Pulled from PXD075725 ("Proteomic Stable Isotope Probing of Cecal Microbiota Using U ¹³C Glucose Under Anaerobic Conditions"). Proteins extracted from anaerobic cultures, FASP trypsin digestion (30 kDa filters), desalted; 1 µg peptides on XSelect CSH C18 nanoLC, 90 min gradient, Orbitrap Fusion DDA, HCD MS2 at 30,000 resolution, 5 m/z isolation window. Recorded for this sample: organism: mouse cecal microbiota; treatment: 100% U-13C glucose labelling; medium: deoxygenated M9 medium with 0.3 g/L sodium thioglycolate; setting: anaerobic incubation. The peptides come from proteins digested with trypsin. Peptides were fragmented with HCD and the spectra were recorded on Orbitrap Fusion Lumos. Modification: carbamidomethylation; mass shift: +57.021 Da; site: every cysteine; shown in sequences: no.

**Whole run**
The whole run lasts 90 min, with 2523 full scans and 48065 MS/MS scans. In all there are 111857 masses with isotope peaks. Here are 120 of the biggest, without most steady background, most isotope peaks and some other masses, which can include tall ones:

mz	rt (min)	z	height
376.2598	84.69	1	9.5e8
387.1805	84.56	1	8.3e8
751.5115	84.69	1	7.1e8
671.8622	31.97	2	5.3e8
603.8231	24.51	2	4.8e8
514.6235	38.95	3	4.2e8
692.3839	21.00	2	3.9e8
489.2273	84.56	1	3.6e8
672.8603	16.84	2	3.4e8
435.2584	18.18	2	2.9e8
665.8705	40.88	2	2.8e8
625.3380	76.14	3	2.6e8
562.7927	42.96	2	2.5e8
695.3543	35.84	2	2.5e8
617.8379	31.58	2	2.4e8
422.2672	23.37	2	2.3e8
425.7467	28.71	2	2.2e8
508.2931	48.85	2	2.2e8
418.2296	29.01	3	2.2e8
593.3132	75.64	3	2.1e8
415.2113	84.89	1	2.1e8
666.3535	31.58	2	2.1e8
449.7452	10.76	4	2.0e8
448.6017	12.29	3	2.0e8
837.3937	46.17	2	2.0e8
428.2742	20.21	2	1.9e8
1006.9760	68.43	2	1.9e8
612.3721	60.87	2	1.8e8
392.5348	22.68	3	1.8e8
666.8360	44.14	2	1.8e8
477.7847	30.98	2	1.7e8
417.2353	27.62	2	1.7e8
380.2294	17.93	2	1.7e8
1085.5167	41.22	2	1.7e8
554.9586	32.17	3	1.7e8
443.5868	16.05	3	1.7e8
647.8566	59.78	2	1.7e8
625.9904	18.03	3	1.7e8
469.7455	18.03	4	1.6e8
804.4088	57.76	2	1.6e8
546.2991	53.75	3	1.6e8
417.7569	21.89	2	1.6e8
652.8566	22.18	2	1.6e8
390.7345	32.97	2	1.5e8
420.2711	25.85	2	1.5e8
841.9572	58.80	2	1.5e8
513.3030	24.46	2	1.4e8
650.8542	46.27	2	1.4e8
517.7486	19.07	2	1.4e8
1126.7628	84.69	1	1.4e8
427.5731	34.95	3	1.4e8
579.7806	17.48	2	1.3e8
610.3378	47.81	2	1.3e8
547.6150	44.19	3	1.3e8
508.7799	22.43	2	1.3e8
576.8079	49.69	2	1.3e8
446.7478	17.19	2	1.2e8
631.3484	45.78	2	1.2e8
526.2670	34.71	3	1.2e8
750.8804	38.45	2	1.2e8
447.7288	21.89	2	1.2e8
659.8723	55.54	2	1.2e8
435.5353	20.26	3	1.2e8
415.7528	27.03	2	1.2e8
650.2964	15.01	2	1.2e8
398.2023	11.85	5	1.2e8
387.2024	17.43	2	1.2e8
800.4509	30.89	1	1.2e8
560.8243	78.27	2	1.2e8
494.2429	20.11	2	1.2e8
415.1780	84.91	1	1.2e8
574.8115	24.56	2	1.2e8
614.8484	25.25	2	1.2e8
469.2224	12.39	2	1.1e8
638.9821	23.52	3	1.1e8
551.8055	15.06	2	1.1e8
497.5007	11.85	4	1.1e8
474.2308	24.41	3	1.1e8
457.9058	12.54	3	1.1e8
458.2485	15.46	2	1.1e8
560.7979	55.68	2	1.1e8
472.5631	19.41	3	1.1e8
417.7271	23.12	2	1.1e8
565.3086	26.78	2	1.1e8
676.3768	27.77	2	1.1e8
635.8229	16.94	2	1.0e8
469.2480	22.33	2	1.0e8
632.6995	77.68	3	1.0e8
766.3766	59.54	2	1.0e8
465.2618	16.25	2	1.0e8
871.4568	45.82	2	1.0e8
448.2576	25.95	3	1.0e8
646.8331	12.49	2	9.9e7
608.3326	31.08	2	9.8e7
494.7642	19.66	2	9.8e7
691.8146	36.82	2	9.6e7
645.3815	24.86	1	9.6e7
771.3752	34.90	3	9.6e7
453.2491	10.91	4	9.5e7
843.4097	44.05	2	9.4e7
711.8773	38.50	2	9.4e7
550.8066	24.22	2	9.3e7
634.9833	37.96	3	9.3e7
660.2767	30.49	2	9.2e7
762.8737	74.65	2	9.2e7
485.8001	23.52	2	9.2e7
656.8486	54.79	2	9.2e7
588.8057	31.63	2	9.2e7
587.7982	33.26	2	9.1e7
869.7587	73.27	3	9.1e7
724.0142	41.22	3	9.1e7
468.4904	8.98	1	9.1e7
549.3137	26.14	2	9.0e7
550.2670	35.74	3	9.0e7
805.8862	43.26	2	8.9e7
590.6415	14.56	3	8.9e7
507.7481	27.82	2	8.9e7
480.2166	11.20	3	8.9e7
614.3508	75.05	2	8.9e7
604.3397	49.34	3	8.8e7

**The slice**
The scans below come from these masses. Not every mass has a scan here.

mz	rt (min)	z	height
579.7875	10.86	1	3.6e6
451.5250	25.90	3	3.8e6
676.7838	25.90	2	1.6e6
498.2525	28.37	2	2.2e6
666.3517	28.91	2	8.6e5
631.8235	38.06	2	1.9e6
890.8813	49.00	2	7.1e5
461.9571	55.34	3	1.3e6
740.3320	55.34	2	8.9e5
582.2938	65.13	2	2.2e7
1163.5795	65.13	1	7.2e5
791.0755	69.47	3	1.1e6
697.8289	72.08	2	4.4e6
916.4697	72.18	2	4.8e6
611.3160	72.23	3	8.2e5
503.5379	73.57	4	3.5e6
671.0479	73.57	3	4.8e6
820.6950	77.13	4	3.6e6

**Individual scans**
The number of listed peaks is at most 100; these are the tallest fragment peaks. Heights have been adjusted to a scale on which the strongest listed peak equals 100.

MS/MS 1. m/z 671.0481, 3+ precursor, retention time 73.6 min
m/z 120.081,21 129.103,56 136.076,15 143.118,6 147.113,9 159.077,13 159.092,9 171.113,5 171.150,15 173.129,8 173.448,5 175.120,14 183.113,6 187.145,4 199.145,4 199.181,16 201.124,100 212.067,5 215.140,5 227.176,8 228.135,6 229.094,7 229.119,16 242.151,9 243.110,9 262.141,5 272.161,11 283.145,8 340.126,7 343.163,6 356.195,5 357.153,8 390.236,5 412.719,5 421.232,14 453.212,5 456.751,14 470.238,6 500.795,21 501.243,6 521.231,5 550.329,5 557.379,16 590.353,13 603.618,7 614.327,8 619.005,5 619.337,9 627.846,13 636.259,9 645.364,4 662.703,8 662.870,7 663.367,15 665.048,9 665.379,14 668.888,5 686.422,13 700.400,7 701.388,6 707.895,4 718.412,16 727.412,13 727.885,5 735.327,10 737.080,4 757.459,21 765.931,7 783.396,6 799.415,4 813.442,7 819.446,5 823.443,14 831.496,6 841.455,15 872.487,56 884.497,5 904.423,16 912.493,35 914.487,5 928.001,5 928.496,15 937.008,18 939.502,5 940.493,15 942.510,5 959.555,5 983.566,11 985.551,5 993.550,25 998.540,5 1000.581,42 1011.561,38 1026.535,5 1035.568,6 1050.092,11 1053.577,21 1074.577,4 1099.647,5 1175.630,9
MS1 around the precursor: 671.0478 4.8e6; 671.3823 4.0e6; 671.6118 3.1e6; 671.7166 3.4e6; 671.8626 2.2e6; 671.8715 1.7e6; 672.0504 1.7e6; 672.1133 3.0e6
Proposed sequence: GTRADLLNAVKDAEGLIVR
Posterior probability: 99%
What each peak is: 159.077 = b2+ | 175.120 = y1+ | 412.719 = b8-NH3++ | 421.232 = b8++ | 456.751 = b9++ | 500.795 = y9++ | 501.243 = b5+ | 550.329 = y10++ | 557.379 = y5+ | 614.327 = b6+ | 619.337 = b12-NH3++ | 627.846 = b12++ | 663.367 = b13++ | 665.048 = precursor-H2O+++ | 665.379 = precursor-NH3+++ | 686.422 = y6+ | 727.412 = b7+ | 727.885 = b14++ | 757.459 = y7+ | 823.443 = b8-H2O+ | 841.455 = b8+ | 872.487 = y8+ | 884.497 = a9+ | 912.493 = b9+ | 983.566 = a10+ | 993.550 = b10-H2O+ | 1000.581 = y9+ | 1011.561 = b10+ | 1099.647 = y10+

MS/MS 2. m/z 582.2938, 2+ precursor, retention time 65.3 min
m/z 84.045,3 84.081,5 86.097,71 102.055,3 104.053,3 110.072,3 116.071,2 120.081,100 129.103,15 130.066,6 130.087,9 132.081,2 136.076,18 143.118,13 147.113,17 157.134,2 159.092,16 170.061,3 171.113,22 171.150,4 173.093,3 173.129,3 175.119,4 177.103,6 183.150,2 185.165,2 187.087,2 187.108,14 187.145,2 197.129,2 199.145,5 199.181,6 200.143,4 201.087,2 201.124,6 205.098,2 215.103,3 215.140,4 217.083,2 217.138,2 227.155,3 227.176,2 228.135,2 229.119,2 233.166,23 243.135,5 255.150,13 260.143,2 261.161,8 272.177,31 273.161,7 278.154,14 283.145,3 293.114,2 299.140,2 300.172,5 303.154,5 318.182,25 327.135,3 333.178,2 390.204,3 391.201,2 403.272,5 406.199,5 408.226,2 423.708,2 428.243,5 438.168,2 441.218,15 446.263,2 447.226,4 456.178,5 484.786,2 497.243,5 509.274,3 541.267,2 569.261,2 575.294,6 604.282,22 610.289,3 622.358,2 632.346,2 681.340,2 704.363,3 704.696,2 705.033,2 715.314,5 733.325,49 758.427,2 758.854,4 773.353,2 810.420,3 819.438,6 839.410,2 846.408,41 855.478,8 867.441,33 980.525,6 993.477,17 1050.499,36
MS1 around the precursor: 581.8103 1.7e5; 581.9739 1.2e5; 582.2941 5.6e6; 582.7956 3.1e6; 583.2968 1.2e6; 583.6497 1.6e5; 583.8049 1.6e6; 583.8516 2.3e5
Proposed sequence: LGFLEYYMK
Posterior probability: 99%
What each peak is: 84.045 = E-H2O immonium | 84.081 = K-NH3 immonium | 86.097 = L/I immonium | 102.055 = E immonium | 104.053 = M immonium | 120.081 = F immonium | 129.103 = y1-H2O+ | 130.087 = y1-NH3+ | 136.076 = Y immonium | 143.118 = a2+ | 147.113 = y1+ | 171.113 = b2+ | 177.103 = int GF-CO | 205.098 = int GF | 215.140 = int LE-CO | 233.166 = int FL-CO | 243.135 = int LE | 260.143 = y2-H2O+ | 261.161 = int FL | 278.154 = y2+ | 293.114 = int EY | 299.140 = int YY-CO | 300.172 = b3-H2O+ | 318.182 = b3+ | 327.135 = int YY | 390.204 = int FLE | 406.199 = int LEY | 423.708 = y6++ | 438.168 = int EYY-H2O | 441.218 = y3+ | 447.226 = int GFLE | 456.178 = int EYY | 497.243 = y7++ | 569.261 = int LEYY | 604.282 = y4+ | 715.314 = y5-H2O+ | 733.325 = y5+ | 846.408 = y6+ | 993.477 = y7+ | 1050.499 = y8+

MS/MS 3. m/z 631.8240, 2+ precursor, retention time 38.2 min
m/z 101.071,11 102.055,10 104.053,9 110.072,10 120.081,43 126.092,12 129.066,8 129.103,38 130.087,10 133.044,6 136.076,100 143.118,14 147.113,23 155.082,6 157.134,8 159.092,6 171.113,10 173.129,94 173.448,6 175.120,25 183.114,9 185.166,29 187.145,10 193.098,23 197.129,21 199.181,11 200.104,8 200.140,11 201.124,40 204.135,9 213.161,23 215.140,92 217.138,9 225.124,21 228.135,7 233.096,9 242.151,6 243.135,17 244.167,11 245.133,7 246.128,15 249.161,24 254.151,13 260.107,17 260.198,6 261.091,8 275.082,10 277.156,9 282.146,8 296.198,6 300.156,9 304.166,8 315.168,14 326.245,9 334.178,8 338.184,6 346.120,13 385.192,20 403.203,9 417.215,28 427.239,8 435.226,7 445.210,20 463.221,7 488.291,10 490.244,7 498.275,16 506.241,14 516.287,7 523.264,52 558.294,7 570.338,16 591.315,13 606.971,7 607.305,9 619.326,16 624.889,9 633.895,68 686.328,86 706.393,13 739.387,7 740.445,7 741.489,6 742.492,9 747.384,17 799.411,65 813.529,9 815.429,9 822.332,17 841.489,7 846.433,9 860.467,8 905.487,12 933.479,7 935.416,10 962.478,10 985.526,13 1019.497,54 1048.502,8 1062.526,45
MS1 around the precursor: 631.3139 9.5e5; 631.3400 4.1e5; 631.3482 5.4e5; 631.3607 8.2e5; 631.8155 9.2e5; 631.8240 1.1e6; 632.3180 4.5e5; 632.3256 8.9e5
Proposed sequence: TVSDLQLAMER
Posterior probability: 99%
What each peak is: 101.071 = Q immonium | 102.055 = E immonium | 104.053 = M immonium | 173.129 = a2+ | 175.120 = y1+ | 183.114 = b2-H2O+ | 201.124 = b2+ | 304.166 = y2+ | 506.241 = y4+ | 619.326 = y5+ | 747.384 = y6+ | 860.467 = y7+ | 1062.526 = y9+

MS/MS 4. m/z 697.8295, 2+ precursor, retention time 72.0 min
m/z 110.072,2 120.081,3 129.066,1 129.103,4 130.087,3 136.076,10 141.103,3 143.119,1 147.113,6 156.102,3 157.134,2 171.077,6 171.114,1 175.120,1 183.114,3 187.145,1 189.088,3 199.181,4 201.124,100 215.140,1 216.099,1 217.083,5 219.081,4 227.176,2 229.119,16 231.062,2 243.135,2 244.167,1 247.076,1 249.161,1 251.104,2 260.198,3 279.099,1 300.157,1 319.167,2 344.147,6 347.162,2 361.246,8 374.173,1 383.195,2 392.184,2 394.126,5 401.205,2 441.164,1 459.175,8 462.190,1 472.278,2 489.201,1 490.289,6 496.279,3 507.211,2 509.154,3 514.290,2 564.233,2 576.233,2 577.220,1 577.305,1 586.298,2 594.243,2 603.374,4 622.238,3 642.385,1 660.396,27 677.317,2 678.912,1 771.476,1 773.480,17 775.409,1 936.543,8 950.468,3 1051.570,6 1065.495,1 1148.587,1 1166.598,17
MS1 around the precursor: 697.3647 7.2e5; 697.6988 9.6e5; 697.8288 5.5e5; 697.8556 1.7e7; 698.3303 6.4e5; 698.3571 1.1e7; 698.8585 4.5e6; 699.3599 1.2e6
Proposed sequence: TDIDPFEAIMDK
Posterior probability: 90%
What each peak is: 120.081 = F immonium | 129.103 = y1-H2O+ | 130.087 = y1-NH3+ | 147.113 = y1+ | 189.088 = a2+ | 217.083 = b2+ | 577.305 = y5+ | 950.468 = y8+ | 1065.495 = y9+
Probable second peptide in the scan: DIDDYLGLETLK (2+), giving 229.119 = b2+ | 260.198 = y2+ | 344.147 = b3+ | 361.246 = y3+ | 459.175 = b4+ | 490.289 = y4+ | 603.374 = y5+ | 622.238 = b5+ | 660.396 = y6+ | 773.480 = y7+ | 936.543 = y8+ | 1051.570 = y9+ | 1166.598 = y10+

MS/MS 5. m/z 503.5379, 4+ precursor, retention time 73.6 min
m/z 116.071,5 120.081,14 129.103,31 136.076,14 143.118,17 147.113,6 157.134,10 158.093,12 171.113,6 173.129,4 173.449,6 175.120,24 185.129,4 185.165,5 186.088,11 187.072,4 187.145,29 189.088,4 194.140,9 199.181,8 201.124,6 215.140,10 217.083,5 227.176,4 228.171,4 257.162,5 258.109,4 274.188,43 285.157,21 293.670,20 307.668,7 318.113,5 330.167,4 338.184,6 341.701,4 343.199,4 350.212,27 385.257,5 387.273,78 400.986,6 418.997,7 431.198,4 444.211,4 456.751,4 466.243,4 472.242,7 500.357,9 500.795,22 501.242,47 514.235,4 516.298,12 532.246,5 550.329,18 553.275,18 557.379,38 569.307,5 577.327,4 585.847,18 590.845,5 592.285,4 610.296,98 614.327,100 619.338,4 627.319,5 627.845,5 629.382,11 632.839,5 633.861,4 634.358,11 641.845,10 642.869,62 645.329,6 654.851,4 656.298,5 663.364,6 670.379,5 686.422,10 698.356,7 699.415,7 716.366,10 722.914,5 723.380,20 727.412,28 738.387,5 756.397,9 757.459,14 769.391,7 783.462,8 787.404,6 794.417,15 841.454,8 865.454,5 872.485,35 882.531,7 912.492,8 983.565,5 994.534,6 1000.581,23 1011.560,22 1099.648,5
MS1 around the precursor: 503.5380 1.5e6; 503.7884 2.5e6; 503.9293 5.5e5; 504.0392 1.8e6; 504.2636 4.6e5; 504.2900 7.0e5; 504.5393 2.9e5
Same neutral mass as scan 1, in a different charge state and at about the same time. Recurring here: scan 1's y5+, y6+, y7+, y8+, y9+, y9++, y10+ and y10++.
Proposed sequence: GTRADLLNAVKDAEGLIVR
Posterior probability: 99%
What each peak is: 143.118 = int AV-CO | 158.093 = b3++ | 171.113 = int AV | 175.120 = y1+ | 186.088 = int NA | 187.072 = int AD | 194.140 = y3++ | 199.181 = int LL-CO | 227.176 = int LL | 228.171 = int VK | 257.162 = y2-NH3+ | 258.109 = int AEG | 274.188 = y2+ | 285.157 = int NAV | 307.668 = b6++ | 343.199 = int VKD | 387.273 = y3+ | 444.211 = int KDAE | 456.751 = b9++ | 500.357 = y4+ | 500.795 = y9++ | 501.242 = b5+ | 550.329 = y10++ | 557.379 = y5+ | 585.847 = y11++ | 614.327 = b6+ | 619.338 = b12-NH3++ | 627.845 = b12++ | 633.861 = y12-H2O++ | 634.358 = y12-NH3++ | 642.869 = y12++ | 654.851 = b13-NH3++ | 663.364 = b13++ | 686.422 = y6+ | 699.415 = y13++ | 727.412 = b7+ | 756.397 = b15++ | 757.459 = y7+ | 841.454 = b8+ | 872.485 = y8+ | 912.492 = b9+ | 983.565 = a10+ | 994.534 = b10-NH3+ | 1000.581 = y9+ | 1011.560 = b10+ | 1099.648 = y10+

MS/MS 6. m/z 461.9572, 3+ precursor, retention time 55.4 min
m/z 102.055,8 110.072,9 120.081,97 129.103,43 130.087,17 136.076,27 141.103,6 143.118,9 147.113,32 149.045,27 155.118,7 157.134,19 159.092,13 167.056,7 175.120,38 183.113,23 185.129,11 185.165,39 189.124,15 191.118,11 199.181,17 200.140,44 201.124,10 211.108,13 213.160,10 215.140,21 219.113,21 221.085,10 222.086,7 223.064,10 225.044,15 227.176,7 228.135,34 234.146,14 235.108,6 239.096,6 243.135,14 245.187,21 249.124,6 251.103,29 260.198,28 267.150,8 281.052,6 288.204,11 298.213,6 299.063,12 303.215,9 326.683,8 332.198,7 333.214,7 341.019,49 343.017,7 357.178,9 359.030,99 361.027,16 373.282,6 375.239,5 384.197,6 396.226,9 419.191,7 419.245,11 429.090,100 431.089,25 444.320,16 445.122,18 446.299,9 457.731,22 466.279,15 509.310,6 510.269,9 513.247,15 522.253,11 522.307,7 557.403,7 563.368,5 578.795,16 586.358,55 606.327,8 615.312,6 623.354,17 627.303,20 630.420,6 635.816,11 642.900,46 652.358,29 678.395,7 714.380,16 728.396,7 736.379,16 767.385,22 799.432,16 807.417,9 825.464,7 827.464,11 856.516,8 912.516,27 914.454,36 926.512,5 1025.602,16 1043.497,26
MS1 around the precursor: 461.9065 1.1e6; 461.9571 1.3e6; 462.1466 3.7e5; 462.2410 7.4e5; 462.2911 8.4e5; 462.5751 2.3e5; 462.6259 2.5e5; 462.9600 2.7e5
Proposed sequence: VLTREDIIAIIK
Posterior probability: 99%
What each peak is: 102.055 = E immonium | 129.103 = y1-H2O+ | 130.087 = y1-NH3+ | 147.113 = y1+ | 185.165 = a2+ | 213.160 = b2+ | 260.198 = y2+ | 373.282 = y3+ | 444.320 = y4+ | 557.403 = y5+ | 586.358 = y10++ | 642.900 = y11++ | 714.380 = b6+ | 827.464 = b7+

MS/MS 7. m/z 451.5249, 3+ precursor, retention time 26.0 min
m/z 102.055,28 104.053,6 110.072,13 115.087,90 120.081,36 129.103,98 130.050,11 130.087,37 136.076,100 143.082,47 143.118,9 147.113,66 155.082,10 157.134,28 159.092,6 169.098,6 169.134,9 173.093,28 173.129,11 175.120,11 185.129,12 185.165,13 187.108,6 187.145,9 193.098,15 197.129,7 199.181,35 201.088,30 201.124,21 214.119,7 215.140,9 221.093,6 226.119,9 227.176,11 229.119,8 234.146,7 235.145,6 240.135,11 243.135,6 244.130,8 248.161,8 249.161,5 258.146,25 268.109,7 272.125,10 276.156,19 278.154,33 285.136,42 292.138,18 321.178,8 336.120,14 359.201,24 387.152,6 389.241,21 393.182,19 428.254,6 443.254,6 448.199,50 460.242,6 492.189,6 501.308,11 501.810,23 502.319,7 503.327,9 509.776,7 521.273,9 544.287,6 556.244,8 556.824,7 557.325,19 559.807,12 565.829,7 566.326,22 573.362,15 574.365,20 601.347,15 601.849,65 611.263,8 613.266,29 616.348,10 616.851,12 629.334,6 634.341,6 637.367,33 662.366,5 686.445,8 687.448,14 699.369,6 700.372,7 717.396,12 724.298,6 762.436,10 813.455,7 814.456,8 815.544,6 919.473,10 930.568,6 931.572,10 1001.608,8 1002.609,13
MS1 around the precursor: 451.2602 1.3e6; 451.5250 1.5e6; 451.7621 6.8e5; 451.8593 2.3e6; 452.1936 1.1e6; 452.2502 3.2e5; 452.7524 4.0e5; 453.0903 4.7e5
Proposed sequence: FHYYEGYDMK
Posterior probability: 99%
What each peak is: 102.055 = E immonium | 104.053 = M immonium | 110.072 = H immonium | 120.081 = F immonium | 129.103 = y1-H2O+ | 130.087 = y1-NH3+ | 136.076 = Y immonium | 147.113 = y1+ | 278.154 = y2+ | 285.136 = b2+ | 336.120 = int GYD | 393.182 = y3+ | 448.199 = b3+ | 556.244 = y4+ | 611.263 = b4+ | 613.266 = y5+ | 724.298 = y6-H2O+

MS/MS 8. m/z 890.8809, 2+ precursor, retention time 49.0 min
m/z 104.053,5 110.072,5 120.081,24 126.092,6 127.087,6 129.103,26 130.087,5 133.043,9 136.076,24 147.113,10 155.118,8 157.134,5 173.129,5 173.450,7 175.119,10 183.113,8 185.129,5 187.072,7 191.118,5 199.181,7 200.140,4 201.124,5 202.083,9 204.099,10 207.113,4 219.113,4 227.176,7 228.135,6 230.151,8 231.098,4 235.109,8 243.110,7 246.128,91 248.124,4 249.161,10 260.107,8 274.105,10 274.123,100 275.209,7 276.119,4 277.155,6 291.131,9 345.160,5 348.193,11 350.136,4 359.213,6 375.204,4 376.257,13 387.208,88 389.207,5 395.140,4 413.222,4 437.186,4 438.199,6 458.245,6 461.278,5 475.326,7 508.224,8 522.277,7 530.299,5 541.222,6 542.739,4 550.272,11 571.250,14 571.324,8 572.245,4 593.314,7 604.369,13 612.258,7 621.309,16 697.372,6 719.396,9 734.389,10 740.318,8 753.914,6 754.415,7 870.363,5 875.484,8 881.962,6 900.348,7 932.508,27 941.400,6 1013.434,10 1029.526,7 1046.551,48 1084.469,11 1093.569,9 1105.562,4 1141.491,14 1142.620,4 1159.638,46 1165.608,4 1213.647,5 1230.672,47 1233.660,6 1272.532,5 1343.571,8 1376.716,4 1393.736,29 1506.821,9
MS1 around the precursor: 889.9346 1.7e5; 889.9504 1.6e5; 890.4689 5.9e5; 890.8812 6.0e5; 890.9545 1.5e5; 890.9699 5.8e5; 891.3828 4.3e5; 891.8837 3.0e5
Proposed sequence: ASMHNAQCLAGMAFSNA
Posterior probability: 90%
What each peak is: 104.053 = M immonium | 110.072 = H immonium | 120.081 = F immonium | 133.043 = C(cam) immonium | 187.072 = y2-NH3+ | 204.099 = y2+ | 274.105 = y3-NH3+ | 291.131 = y3+ | 438.199 = y4+ | 541.222 = b5+ | 542.739 = b10++ | 571.250 = b11++ | 612.258 = b6+ | 740.318 = b7+ | 900.348 = b8+ | 1013.434 = b9+ | 1084.469 = b10+ | 1141.491 = b11+ | 1272.532 = b12+ | 1343.571 = b13+

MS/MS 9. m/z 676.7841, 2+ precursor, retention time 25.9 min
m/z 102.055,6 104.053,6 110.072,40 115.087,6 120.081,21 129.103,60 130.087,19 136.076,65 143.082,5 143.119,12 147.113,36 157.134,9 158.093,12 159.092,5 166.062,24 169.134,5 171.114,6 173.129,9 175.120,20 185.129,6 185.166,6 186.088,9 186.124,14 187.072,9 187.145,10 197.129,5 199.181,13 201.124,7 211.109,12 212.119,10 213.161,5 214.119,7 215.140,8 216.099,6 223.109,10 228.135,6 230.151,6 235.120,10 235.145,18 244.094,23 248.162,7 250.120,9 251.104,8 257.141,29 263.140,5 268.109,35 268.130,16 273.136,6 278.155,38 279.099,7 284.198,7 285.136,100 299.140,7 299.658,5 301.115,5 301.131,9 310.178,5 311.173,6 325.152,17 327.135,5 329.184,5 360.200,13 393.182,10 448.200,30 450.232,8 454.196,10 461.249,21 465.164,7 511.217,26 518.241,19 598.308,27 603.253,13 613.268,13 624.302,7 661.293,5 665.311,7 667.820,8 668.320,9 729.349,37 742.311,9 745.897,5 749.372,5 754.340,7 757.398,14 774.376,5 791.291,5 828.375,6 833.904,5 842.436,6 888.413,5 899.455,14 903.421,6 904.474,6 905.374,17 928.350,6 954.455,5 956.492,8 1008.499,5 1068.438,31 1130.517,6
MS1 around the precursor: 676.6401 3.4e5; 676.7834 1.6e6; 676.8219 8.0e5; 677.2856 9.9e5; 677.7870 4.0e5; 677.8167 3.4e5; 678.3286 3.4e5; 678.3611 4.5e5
The same neutral mass as scan 7, at another charge and at about the same time. Recurring here: scan 7's b2+, b3+, y1+, y2+, y3+ and y5+.
Proposed sequence: FHYYEGYDMK
Posterior probability: 99%
What each peak is: 102.055 = E immonium | 104.053 = M immonium | 110.072 = H immonium | 120.081 = F immonium | 129.103 = y1-H2O+ | 130.087 = y1-NH3+ | 136.076 = Y immonium | 147.113 = y1+ | 257.141 = a2+ | 278.155 = y2+ | 285.136 = b2+ | 393.182 = y3+ | 448.200 = b3+ | 465.164 = int EGYD | 603.253 = y9++ | 613.268 = y5+ | 742.311 = y6+ | 905.374 = y7+ | 1068.438 = y8+

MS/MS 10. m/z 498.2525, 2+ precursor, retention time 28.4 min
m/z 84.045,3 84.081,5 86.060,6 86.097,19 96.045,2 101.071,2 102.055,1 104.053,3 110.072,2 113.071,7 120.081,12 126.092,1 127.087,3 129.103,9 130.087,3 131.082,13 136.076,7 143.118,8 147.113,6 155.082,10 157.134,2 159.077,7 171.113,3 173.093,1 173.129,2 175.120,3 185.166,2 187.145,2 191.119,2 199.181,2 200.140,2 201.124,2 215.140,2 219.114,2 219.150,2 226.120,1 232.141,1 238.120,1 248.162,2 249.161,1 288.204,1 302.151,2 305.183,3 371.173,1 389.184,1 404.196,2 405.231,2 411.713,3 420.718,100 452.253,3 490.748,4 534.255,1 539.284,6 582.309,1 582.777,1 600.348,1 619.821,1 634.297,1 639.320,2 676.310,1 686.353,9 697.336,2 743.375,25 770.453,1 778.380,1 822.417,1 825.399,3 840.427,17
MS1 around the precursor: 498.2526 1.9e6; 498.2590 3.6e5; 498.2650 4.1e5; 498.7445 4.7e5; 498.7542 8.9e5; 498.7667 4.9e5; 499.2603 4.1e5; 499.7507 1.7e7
Proposed sequence: AVQDYMLR
Posterior probability: 90%
What each peak is: 84.045 = Q-NH3 immonium | 86.097 = L/I immonium | 101.071 = Q immonium | 104.053 = M immonium | 136.076 = Y immonium | 143.118 = a2+ | 171.113 = b2+ | 175.120 = y1+ | 288.204 = y2+ | 404.196 = y6-H2O++ | 582.309 = y4+ | 697.336 = y5+ | 825.399 = y6+

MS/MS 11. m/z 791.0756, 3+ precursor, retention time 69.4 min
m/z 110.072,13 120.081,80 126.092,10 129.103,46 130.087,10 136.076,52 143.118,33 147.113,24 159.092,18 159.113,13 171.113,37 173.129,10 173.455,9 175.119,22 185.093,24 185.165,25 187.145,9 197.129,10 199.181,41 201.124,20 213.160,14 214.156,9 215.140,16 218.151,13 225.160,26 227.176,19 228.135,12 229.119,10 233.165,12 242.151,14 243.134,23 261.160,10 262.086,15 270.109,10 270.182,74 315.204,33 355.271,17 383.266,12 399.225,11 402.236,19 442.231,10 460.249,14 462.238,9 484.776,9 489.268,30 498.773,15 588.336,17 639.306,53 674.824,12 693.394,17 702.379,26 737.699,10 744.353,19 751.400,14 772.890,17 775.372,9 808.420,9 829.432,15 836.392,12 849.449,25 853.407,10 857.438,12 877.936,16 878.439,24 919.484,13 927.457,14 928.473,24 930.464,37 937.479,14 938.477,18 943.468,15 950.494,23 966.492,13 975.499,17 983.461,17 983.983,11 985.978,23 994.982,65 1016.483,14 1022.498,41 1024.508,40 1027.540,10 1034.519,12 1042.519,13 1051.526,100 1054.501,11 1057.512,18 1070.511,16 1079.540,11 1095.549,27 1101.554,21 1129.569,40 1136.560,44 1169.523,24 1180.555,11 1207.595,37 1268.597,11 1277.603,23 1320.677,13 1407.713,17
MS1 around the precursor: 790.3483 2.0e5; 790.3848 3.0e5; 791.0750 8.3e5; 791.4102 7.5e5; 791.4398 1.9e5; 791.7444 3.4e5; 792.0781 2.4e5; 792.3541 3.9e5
Proposed sequence: LGVLESDIHSLAGETFNVSSPAK
Posterior probability: 99%
What each peak is: 110.072 = H immonium | 120.081 = F immonium | 129.103 = y1-H2O+ | 130.087 = y1-NH3+ | 143.118 = a2+ | 147.113 = y1+ | 171.113 = b2+ | 185.093 = int SP | 185.165 = int VL-CO | 201.124 = y2-NH3+ | 213.160 = int VL | 215.140 = int LE-CO | 218.151 = y2+ | 229.119 = int DI | 242.151 = int LAG | 243.134 = int LE | 270.182 = b3+ | 315.204 = y3+ | 355.271 = a4+ | 383.266 = b4+ | 399.225 = int GVLE | 402.236 = y4+ | 462.238 = int TFNV | 489.268 = y5+ | 588.336 = y6+ | 702.379 = y7+ | 772.890 = y15++ | 829.432 = y16++ | 849.449 = y8+ | 877.936 = y17-H2O++ | 878.439 = y17-NH3++ | 930.464 = y18++ | 950.494 = y9+ | 985.978 = y19-H2O++ | 994.982 = y19++ | 1042.519 = y20-H2O++ | 1079.540 = y10+ | 1129.569 = y22++ | 1136.560 = y11+ | 1207.595 = y12+ | 1320.677 = y13+ | 1407.713 = y14+

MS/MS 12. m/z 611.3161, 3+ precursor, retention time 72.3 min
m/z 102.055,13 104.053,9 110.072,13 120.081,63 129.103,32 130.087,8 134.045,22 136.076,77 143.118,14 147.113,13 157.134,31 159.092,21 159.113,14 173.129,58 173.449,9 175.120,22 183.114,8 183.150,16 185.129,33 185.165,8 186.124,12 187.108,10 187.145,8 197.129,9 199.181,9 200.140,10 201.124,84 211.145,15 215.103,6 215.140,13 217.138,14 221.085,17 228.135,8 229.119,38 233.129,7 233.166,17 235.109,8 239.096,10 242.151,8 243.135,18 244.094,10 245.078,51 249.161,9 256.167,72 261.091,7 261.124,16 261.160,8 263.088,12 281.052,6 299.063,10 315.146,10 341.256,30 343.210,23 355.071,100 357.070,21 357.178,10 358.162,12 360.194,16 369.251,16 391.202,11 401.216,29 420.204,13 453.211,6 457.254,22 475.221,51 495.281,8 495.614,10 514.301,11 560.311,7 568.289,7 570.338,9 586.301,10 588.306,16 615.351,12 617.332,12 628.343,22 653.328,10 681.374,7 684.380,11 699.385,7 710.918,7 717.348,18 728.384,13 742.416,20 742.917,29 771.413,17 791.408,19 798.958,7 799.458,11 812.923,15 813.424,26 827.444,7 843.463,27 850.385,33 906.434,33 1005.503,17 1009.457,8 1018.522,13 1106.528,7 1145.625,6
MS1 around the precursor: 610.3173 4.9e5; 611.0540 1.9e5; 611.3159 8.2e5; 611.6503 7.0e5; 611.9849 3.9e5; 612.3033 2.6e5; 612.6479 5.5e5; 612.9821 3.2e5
Proposed sequence: WQLGTIQVDYNLPER
Posterior probability: 99%
What each peak is: 102.055 = E immonium | 136.076 = Y immonium | 159.092 = W immonium | 175.120 = y1+ | 315.146 = b2+ | 401.216 = y3+ | 514.301 = y4+ | 568.289 = b5-H2O+ | 586.301 = b5+ | 628.343 = y5+ | 681.374 = b6-H2O+ | 699.385 = b6+ | 791.408 = y6+ | 827.444 = b7+ | 906.434 = y7+ | 1005.503 = y8+

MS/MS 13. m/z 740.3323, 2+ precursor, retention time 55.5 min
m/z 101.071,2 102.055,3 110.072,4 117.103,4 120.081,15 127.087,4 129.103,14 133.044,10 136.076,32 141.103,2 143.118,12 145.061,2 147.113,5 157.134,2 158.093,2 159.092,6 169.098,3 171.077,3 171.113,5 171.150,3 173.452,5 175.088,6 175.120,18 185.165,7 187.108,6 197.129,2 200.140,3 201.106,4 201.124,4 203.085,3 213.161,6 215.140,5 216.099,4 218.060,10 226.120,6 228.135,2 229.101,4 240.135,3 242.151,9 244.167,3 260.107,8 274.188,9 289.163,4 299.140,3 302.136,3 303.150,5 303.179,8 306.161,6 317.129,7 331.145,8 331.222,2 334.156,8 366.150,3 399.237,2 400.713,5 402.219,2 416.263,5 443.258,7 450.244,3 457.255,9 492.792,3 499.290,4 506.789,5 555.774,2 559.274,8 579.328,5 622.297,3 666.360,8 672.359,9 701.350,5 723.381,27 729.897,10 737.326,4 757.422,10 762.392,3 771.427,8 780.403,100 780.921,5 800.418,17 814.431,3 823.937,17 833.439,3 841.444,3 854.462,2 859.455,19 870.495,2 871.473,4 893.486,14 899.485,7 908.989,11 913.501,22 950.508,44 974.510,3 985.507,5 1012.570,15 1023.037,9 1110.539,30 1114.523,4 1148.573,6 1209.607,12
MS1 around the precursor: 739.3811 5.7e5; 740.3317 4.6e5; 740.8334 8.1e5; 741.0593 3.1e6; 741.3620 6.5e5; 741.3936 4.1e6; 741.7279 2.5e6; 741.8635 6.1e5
Proposed sequence: AMYYTLDFADNR
Posterior probability: 90%
What each peak is: 120.081 = F immonium | 136.076 = Y immonium | 158.093 = y1-NH3+ | 175.088 = a2+ | 175.120 = y1+ | 203.085 = b2+ | 289.163 = y2+ | 366.150 = b3+ | 622.297 = y5+ | 737.326 = y6+ | 1114.523 = y9+

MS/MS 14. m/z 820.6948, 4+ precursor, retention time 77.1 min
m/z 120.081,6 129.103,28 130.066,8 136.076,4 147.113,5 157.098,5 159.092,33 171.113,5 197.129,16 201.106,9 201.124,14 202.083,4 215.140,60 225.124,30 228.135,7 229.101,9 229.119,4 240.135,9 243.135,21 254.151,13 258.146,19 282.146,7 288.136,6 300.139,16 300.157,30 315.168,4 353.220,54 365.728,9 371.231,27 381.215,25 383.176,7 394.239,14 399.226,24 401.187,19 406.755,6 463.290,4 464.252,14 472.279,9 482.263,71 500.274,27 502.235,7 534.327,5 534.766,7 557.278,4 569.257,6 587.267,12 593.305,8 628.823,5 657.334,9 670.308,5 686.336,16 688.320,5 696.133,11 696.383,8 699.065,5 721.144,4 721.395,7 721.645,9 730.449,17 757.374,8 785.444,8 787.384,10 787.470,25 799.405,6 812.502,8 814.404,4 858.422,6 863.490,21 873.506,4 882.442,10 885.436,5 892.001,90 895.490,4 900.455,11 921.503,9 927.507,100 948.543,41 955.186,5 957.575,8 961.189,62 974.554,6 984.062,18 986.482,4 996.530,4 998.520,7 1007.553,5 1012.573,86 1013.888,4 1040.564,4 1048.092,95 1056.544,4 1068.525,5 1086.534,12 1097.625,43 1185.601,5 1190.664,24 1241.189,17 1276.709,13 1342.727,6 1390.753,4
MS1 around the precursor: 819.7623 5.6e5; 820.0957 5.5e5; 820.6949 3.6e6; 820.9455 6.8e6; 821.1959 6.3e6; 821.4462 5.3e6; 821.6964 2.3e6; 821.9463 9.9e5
Proposed sequence: ELGVKPLATWVAGALGGVEPEIM[+15.9949]GVGPVASTKK isolated at M+2
Posterior probability: 75%
Alternatives: anything else (confidence 25%)
What each peak is: 129.103 = y1-H2O+ | 147.113 = y1+ | 159.092 = W immonium | 215.140 = a2+ | 225.124 = b2-H2O+ | 228.135 = int VAG | 240.135 = int VAS-H2O | 243.135 = b2+ | 254.151 = int VGP | 258.146 = int VAS | 282.146 = b3-H2O+ | 300.157 = b3+ | 353.220 = int VGPV | 365.728 = y7++ | 371.231 = a4+ | 381.215 = b4-H2O+ | 394.239 = y8++ | 399.226 = b4+ | 463.290 = y4+ | 534.327 = y5+ | 730.449 = y7+ | 787.470 = y8+ | 998.520 = y21-NH3++

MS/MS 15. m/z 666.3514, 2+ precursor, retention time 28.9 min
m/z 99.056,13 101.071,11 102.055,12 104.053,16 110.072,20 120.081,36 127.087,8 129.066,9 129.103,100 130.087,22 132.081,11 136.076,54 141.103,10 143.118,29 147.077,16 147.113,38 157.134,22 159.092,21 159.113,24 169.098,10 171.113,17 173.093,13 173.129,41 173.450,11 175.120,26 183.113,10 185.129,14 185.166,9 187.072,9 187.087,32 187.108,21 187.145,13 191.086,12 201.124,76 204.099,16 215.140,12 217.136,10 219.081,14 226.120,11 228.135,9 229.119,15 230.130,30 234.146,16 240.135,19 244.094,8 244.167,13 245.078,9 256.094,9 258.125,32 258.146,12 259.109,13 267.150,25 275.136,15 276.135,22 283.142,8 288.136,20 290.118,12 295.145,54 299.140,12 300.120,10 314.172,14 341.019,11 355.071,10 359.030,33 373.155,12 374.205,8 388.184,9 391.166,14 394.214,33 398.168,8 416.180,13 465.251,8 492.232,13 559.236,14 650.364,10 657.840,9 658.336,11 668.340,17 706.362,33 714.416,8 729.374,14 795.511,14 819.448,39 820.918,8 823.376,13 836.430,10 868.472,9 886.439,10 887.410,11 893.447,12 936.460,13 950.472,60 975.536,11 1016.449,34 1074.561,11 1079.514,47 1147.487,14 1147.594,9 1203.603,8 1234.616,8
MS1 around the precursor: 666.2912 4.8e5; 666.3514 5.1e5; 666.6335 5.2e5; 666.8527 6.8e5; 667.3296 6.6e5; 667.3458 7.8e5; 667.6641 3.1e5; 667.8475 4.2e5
Proposed sequence: KEDGSWVLNGVK
Posterior probability: 35%
Alternatives: anything else (confidence 65%)
What each peak is: 102.055 = E immonium | 129.103 = y1-H2O+ | 130.087 = y1-NH3+ | 147.113 = y1+ | 159.092 = W immonium | 240.135 = b2-H2O+ | 258.146 = b2+ | 657.840 = precursor-NH3++ | 658.336 = precursor-NH3++ isotope | 1074.561 = y10+ | 1203.603 = y11+

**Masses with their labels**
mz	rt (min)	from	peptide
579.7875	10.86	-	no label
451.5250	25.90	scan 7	FHYYEGYDMK
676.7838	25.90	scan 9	FHYYEGYDMK
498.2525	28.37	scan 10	AVQDYMLR
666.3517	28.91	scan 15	KEDGSWVLNGVK (only a guess)
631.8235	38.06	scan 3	TVSDLQLAMER
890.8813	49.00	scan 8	ASMHNAQCLAGMAFSNA
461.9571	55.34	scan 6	VLTREDIIAIIK
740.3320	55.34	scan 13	AMYYTLDFADNR
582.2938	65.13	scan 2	LGFLEYYMK
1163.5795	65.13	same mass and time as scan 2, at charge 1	LGFLEYYMK
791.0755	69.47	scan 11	LGVLESDIHSLAGETFNVSSPAK
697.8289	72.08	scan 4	TDIDPFEAIMDK
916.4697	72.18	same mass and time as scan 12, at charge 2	WQLGTIQVDYNLPER
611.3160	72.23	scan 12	WQLGTIQVDYNLPER
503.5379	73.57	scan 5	GTRADLLNAVKDAEGLIVR
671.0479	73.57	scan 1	GTRADLLNAVKDAEGLIVR
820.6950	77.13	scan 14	ELGVKPLATWVAGALGGVEPEIM[+15.9949]GVGPVASTKK isolated at M+2 (uncertain)